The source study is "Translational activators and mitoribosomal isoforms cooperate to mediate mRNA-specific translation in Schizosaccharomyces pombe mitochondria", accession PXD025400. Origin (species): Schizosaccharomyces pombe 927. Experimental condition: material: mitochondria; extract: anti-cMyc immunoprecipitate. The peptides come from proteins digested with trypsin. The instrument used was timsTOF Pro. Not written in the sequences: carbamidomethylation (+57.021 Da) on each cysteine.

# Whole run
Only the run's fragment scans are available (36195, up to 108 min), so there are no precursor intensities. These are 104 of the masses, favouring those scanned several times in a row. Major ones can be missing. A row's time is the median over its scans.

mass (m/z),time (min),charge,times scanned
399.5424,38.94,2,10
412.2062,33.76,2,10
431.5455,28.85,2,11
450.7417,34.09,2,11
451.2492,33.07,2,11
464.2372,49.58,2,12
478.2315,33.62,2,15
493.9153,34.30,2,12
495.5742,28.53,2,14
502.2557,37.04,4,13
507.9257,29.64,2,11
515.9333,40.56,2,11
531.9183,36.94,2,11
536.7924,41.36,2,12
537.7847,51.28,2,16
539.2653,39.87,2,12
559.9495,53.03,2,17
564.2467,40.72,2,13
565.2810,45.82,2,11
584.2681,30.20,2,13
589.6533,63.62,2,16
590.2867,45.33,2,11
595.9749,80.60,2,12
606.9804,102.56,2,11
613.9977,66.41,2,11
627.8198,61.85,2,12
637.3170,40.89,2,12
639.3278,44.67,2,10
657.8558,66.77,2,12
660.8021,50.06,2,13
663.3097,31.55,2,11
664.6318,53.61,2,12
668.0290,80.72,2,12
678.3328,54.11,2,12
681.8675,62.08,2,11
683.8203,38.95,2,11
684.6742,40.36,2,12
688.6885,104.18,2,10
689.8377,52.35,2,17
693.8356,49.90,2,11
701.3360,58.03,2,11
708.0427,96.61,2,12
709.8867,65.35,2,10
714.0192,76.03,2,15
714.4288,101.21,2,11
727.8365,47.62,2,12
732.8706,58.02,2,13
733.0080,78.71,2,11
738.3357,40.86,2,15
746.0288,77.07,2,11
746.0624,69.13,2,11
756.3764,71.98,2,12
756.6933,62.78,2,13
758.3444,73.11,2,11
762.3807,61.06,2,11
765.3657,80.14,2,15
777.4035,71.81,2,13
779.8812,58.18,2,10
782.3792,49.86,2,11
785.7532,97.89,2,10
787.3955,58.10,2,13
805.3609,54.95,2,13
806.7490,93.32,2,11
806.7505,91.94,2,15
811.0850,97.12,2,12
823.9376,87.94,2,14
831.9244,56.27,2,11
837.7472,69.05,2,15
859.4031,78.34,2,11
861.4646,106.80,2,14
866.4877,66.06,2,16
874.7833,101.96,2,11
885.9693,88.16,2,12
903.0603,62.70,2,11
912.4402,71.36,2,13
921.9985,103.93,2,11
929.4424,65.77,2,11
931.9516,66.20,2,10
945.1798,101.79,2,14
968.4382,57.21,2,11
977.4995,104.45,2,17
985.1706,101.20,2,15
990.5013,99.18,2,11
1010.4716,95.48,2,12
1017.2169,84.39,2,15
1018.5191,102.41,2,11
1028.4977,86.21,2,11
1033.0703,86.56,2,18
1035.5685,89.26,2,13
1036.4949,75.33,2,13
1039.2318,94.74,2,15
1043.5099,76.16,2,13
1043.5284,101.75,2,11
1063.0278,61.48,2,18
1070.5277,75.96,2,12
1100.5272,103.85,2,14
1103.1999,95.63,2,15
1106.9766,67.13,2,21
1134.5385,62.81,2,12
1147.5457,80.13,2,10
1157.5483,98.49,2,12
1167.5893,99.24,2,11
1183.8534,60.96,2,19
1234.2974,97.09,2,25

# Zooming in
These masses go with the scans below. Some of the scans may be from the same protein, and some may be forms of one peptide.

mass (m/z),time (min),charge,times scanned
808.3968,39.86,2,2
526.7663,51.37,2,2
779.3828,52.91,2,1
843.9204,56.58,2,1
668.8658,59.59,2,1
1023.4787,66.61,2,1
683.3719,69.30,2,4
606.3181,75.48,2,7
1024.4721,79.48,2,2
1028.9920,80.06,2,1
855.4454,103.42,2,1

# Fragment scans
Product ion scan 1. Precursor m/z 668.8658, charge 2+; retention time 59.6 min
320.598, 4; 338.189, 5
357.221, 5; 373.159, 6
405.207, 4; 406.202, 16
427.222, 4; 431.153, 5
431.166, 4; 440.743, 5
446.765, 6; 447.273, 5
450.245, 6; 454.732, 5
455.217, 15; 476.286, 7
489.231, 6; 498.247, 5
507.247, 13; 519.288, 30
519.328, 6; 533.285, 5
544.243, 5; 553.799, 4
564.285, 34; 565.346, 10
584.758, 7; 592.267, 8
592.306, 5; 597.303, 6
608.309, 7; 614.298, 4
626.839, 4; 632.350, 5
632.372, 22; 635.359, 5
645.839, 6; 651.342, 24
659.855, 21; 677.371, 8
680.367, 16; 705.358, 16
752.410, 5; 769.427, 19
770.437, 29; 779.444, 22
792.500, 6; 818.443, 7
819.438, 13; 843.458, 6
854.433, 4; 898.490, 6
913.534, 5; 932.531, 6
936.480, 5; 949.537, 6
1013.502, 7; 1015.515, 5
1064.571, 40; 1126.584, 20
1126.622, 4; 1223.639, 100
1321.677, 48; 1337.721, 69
Top hit: LPLDEHLIGSSR
Certainty: 99%
Labelled peaks:
406.202 y4
519.288 y5
632.372 y6
769.427 y7
898.490 y8
1013.502 y9
507.247 y9++
1126.584 y10
1223.639 y11
705.358 b6
818.443 b7
752.410 y7-NH3
440.743 y8-H2O++
498.247 y9-H2O++
659.855 precursor-H2O++

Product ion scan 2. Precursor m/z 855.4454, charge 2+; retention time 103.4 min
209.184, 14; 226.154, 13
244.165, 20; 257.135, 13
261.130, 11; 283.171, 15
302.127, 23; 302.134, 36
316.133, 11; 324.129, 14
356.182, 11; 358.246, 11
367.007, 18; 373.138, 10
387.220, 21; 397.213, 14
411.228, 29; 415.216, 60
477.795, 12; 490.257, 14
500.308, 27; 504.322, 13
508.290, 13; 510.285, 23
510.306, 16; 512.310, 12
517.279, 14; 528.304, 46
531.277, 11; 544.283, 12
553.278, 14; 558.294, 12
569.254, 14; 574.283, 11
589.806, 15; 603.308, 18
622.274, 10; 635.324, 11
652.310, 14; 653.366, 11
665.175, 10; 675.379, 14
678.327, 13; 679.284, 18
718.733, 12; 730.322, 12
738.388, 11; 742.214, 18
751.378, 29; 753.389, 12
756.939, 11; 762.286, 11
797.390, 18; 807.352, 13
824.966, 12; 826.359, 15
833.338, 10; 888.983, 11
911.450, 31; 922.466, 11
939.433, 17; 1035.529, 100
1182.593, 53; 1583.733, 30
Top hit: SVDLLFGGGLCSFLPK
Certainty: 90%
Labelled peaks:
244.165 y2
504.322 y4
751.378 y6
1035.529 y10
1182.593 y11
302.134 b3
415.216 b4
528.304 b5
675.379 b6
226.154 y2-H2O
753.389 y14-H2O++
397.213 b4-H2O
510.285 b5-H2O
387.220 a4
500.308 a5

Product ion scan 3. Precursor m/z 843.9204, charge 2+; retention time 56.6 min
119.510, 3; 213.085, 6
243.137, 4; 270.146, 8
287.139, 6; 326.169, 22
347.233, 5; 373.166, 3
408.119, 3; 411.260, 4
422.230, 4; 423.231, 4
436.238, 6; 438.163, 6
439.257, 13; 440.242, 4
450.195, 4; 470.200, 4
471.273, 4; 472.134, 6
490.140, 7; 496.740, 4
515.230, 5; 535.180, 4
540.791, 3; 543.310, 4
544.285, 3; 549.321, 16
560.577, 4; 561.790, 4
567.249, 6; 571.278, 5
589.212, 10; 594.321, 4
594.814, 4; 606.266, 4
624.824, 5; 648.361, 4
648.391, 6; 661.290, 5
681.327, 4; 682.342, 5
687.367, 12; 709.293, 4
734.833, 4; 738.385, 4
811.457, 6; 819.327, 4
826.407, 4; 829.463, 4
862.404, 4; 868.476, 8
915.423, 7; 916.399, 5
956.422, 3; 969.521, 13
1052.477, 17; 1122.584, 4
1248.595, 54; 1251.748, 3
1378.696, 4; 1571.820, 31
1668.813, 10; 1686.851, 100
Top hit: DPLLPVHGEGPESPSR
Certainty: 90%
Labelled peaks:
915.423 y9
1052.477 y10
1248.595 y12
1571.820 y15
213.085 b2
326.169 b3
439.257 b4
829.463 b8
811.457 b8-H2O
411.260 a4
1686.851 precursor

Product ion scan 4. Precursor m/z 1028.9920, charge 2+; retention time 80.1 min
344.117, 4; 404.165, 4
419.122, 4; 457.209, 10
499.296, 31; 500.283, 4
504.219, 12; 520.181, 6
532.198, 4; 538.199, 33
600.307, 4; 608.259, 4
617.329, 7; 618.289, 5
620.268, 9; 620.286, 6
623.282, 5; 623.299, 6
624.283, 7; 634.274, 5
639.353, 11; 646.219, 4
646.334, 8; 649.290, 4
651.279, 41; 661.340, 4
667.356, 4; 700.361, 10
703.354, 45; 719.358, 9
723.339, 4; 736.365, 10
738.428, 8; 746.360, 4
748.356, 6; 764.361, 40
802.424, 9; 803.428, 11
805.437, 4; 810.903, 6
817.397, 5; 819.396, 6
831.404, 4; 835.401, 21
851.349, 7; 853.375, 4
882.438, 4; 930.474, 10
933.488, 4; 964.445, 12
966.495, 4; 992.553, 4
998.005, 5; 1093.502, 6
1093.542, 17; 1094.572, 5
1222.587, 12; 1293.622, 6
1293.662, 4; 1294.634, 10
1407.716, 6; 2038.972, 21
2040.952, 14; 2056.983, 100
Top hit: FM[+15.9949]QDLIAEYQVGM[+15.9949]GPLGR
Certainty: 99%
Labelled peaks:
499.296 y5
646.334 y6
703.354 y7
802.424 y8
930.474 y9
1093.542 y10
1222.587 y11
1293.622 y12
538.199 b4
651.279 b5
764.361 b6
835.401 b7
964.445 b8
639.353 y7-CH4SO
738.428 y8-CH4SO
520.181 b4-H2O
700.361 b6-CH4SO
746.360 b6-H2O
817.397 b7-H2O
623.282 a5
736.365 a6
2056.983 precursor

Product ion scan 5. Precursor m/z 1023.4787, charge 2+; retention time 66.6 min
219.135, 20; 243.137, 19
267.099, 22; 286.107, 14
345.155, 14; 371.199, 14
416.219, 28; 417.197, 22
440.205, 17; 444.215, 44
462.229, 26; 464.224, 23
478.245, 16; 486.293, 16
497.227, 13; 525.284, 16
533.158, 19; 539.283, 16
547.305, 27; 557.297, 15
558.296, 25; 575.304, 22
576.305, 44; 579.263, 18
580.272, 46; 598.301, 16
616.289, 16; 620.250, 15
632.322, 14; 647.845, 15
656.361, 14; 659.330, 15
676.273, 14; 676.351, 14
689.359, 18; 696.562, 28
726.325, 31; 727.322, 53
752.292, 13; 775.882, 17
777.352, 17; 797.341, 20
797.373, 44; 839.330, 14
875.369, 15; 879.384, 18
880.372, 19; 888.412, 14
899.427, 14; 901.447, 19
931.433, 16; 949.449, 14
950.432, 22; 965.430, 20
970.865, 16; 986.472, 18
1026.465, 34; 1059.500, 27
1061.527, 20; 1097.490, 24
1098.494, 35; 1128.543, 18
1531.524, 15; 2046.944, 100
Top hit: SSSSLITDSAAGATAFSCANK
Certainty: 90%
Labelled peaks:
579.263 y5
726.325 y6
797.373 y7
1026.465 y10
1097.490 y11
575.304 b6
676.351 b7
949.449 b10
727.322 y15-H2O++
444.215 b5-H2O
557.297 b6-H2O
931.433 b10-H2O
1059.500 b12-H2O
547.305 a6
417.197 ITDS internal

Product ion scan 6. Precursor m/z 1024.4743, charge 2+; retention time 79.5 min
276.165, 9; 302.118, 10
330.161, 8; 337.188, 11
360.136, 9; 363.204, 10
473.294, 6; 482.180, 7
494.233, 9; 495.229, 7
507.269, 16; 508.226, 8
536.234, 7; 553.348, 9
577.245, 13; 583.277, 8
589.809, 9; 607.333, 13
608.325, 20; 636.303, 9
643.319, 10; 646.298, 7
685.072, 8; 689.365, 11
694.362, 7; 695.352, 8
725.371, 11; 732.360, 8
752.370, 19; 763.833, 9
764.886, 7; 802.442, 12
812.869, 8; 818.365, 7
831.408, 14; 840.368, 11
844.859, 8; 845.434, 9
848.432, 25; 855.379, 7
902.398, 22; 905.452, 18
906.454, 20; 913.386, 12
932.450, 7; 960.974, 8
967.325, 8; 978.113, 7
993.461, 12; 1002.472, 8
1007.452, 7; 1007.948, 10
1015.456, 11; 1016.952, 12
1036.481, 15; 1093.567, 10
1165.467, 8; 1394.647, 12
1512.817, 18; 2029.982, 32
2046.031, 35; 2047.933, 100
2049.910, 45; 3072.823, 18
Top hit: FVIM[+15.9949]M[+15.9949]VSDGMGPGSLSMTR
Certainty: 99%
Labelled peaks:
276.165 y2
494.233 y4
607.333 y5
694.362 y6
848.432 y8
905.452 y9
1036.481 y10
1394.647 y14
844.859 y16++
507.269 b4
831.408 y8-NH3
1015.456 precursor-H2O++
2047.933 precursor
906.454 y9 M+1

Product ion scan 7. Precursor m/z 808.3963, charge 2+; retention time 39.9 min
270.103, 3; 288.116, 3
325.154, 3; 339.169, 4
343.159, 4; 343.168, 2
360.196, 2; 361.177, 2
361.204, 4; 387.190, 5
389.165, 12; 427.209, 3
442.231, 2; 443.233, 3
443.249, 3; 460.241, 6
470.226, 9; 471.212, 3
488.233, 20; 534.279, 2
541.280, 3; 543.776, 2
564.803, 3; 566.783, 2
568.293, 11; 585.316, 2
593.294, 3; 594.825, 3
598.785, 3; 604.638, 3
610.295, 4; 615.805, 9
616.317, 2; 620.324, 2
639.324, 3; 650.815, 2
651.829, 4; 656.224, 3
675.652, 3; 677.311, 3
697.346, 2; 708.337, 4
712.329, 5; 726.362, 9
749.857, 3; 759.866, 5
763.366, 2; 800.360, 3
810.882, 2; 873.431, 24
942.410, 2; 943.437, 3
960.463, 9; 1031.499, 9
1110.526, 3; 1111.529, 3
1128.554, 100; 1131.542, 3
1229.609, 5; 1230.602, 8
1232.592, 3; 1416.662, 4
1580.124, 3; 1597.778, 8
Top hit: VTDATPASFSAHAANR
Certainty: 99%
Labelled peaks:
360.196 y3
568.293 y5
639.324 y6
726.362 y7
873.431 y8
960.463 y9
1031.499 y10
1128.554 y11
1229.609 y12
650.815 y13++
708.337 y14++
387.190 b4
488.233 b5
343.168 y3-NH3
943.437 y9-NH3
1110.526 y11-H2O
1111.529 y11-NH3
749.857 y15-H2O++
470.226 b5-H2O
712.329 b15-H2O++
460.241 a5
288.116 TDA internal
389.165 TDAT internal
1230.602 y12 M+1

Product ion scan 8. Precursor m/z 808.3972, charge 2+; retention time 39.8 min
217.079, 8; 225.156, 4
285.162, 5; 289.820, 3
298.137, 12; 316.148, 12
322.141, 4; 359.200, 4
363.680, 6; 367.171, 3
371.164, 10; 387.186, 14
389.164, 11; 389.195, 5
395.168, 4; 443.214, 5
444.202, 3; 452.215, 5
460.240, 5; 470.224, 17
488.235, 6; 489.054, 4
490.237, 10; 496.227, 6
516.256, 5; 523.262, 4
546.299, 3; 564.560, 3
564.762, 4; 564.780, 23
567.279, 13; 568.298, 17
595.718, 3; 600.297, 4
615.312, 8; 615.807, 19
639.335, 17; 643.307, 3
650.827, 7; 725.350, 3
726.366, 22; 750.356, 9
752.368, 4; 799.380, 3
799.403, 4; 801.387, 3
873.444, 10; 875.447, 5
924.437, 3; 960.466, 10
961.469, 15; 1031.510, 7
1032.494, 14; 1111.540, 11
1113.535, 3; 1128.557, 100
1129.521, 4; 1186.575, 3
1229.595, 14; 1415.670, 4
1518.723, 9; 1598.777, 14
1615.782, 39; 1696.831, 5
Same precursor as scan 7 and at about the same time. The peaks in common include scan 7's y6, y7, y8, y9, y10, y11, y12 and y13++.
Top hit: VTDATPASFSAHAANR
Certainty: 99%
Labelled peaks:
568.298 y5
639.335 y6
726.366 y7
873.444 y8
960.466 y9
1031.510 y10
516.256 y10++
1128.557 y11
564.780 y11++
1229.595 y12
615.312 y12++
650.827 y13++
1415.670 y14
316.148 b3
387.186 b4
488.235 b5
1111.540 y11-NH3
750.356 y15-NH3++
298.137 b3-H2O
470.224 b5-H2O
567.279 b6-H2O
725.350 b8-H2O
460.240 a5
799.380 precursor-H2O++
1615.782 precursor
322.141 SFS internal
367.171 SAHA internal

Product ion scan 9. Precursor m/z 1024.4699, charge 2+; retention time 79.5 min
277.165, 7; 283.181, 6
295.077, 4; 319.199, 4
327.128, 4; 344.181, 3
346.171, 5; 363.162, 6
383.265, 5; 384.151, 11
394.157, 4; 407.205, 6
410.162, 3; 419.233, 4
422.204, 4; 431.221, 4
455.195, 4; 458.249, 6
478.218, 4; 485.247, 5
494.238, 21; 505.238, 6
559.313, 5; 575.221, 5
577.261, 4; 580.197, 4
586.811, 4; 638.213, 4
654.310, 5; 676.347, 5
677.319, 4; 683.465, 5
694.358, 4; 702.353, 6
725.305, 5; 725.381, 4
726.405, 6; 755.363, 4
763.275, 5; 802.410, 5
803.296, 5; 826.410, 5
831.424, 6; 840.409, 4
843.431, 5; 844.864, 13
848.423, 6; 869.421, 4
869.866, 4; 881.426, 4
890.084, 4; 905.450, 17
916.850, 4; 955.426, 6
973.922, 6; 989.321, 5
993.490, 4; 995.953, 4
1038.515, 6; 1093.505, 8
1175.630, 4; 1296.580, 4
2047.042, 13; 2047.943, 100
The same precursor as scan 6 and at about the same time. Shared peaks include scan 6's y4, y6, y8, y9 and y16++.
Top hit: FVIM[+15.9949]M[+15.9949]VSDGMGPGSLSMTR
Certainty: 99%
Labelled peaks:
407.205 y3
494.238 y4
694.358 y6
848.423 y8
905.450 y9
1093.505 y11
844.864 y16++
654.310 b5
840.409 b7
955.426 b8
676.347 y6-H2O
677.319 y6-NH3
2047.943 precursor

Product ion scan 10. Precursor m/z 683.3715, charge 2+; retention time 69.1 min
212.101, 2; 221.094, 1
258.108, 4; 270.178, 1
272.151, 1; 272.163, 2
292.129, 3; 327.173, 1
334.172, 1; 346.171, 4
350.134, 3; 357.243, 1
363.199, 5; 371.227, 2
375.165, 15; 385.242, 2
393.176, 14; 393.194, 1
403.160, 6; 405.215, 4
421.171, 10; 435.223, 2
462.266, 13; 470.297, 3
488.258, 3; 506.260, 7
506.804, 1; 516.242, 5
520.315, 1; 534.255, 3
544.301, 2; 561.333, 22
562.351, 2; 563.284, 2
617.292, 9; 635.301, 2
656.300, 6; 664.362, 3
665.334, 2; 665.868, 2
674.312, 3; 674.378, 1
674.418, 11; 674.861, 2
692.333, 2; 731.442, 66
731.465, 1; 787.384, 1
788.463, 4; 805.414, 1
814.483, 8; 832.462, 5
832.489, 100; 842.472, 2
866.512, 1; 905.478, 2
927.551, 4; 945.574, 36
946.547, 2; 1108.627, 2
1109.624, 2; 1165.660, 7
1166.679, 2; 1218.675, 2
Top hit: EAGYLTGIVVTSR
Certainty: 99%
Labelled peaks:
363.199 y3
462.266 y4
561.333 y5
674.418 y6
731.442 y7
832.489 y8
945.574 y9
1108.627 y10
1165.660 y11
258.108 b3
421.171 b4
534.255 b5
635.301 b6
692.333 b7
805.414 b8
346.171 y3-NH3
544.301 y5-NH3
814.483 y8-H2O
927.551 y9-H2O
1218.675 y12-H2O
403.160 b4-H2O
516.242 b5-H2O
617.292 b6-H2O
674.312 b7-H2O
393.176 a4
506.260 a5
674.861 precursor-NH3++
221.094 GY internal
270.178 GIV internal
272.163 LTG internal
292.129 AGY internal
371.227 TGIV internal
385.242 LTGI internal
405.215 AGYL internal
435.223 GYLT internal
1109.624 y10 M+1

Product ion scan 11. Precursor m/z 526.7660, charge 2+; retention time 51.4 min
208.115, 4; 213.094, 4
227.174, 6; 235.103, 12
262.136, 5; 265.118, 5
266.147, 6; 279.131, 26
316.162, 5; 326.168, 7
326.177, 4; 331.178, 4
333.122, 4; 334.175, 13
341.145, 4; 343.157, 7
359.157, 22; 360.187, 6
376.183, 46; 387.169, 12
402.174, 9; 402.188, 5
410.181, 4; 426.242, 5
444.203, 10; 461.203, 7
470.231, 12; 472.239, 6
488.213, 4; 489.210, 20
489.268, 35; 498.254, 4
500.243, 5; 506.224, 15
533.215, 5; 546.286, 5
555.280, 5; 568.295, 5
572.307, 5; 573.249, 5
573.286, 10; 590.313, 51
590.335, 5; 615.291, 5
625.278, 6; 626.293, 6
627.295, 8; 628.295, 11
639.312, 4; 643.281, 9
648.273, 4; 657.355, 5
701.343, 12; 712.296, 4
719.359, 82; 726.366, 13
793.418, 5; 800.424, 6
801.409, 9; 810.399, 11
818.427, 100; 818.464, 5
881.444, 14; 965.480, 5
Top hit: SFVETLNDK
Certainty: 99%
Labelled peaks:
262.136 y2
376.183 y3
489.268 y4
590.313 y5
719.359 y6
360.187 y6++
818.427 y7
965.480 y8
235.103 b2
334.175 b3
359.157 y3-NH3
472.239 y4-NH3
572.307 y5-H2O
573.286 y5-NH3
701.343 y6-H2O
800.424 y7-H2O
801.409 y7-NH3
316.162 b3-H2O

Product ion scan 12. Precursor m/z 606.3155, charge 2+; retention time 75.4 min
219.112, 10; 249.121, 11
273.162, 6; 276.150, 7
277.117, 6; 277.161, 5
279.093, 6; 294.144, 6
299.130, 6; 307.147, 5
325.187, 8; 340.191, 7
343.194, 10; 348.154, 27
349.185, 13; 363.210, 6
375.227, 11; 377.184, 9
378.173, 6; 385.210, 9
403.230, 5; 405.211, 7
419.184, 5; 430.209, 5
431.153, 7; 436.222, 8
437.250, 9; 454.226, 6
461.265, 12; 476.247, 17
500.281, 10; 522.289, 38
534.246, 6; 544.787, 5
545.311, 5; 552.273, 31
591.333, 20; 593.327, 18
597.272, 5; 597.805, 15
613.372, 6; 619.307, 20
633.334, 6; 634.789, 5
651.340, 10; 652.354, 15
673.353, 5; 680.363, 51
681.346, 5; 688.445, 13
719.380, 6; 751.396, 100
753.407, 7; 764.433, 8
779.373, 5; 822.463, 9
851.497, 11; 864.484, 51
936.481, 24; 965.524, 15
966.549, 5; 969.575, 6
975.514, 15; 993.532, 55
Top hit: AFEIASAFVEK
Certainty: 99%
Labelled peaks:
276.150 y2
375.227 y3
522.289 y4
593.327 y5
680.363 y6
751.396 y7
864.484 y8
993.532 y9
219.112 b2
348.154 b3
619.307 b6
936.481 b9
975.514 y9-H2O
597.805 precursor-NH3++
249.121 FE-CO internal
277.117 FE internal
343.194 IASA internal
377.184 ASAF internal
405.211 SAFV internal

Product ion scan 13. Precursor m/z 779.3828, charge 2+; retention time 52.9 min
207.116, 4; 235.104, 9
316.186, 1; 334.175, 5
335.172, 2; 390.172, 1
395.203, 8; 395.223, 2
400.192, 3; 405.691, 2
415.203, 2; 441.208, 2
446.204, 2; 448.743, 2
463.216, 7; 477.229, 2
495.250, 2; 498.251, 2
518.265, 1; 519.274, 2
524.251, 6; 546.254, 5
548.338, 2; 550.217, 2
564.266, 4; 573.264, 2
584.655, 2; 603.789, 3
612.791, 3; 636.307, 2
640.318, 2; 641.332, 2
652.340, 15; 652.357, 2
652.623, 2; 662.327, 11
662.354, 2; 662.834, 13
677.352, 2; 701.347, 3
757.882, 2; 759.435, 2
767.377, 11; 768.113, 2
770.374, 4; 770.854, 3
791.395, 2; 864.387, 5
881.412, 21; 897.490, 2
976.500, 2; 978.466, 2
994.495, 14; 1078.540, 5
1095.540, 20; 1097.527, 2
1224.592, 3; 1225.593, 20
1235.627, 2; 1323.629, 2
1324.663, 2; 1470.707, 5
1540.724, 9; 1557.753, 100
Compared with scan 11, the neutral mass is about 505.23 Da heavier. Shared peaks include that scan's b2 and b3. Moved by the same mass: scan 11's y2 to 767.377 (y6 here), y3 to 881.412 (y7 here), y4 to 994.495 (y8 here), y5 to 1095.540 (y9 here), y6 to 1224.592 (y10 here).
Top hit: SFVETLNDKEGYR
Certainty: 99%
Labelled peaks:
395.203 y3
524.251 y4
652.340 y5
767.377 y6
881.412 y7
441.208 y7++
994.495 y8
1095.540 y9
1224.592 y10
612.791 y10++
1323.629 y11
662.327 y11++
1470.707 y12
235.104 b2
334.175 b3
463.216 b4
564.266 b5
677.352 b6
791.395 b7
864.387 y7-NH3
976.500 y8-H2O
603.789 y10-H2O++
546.254 b5-H2O
207.116 a2
770.374 precursor-H2O++
770.854 precursor-NH3++
1557.753 precursor
662.834 y11++ M+1

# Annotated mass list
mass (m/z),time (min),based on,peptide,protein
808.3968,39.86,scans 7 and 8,VTDATPASFSAHAANR,SPBC14F5.13c
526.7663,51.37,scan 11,SFVETLNDK,SPBC14F5.13c
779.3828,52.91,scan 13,SFVETLNDKEGYR,SPBC14F5.13c
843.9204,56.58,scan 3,DPLLPVHGEGPESPSR,SPBC14F5.13c
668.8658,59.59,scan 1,LPLDEHLIGSSR,SPBC14F5.13c
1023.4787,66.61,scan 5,SSSSLITDSAAGATAFSCANK,SPBC14F5.13c
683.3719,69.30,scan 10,EAGYLTGIVVTSR,SPBC14F5.13c
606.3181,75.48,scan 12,AFEIASAFVEK,SPBC14F5.13c
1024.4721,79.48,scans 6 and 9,FVIM[+15.9949]M[+15.9949]VSDGMGPGSLSMTR,SPBC14F5.13c
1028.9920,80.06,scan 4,FM[+15.9949]QDLIAEYQVGM[+15.9949]GPLGR,SPBC14F5.13c
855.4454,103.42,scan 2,SVDLLFGGGLCSFLPK,SPBC14F5.13c

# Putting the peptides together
- Scans 1, 2, 3, 4, 5, 6, 7, 8, 9, 10, 11, 12 and 13: 11 peptides of Alkaline phosphatase (SPBC14F5.13c, O60109). These scans cover residues 6-21, 61-104, 107-127, 151-213 and 332-342 of its 532 residues.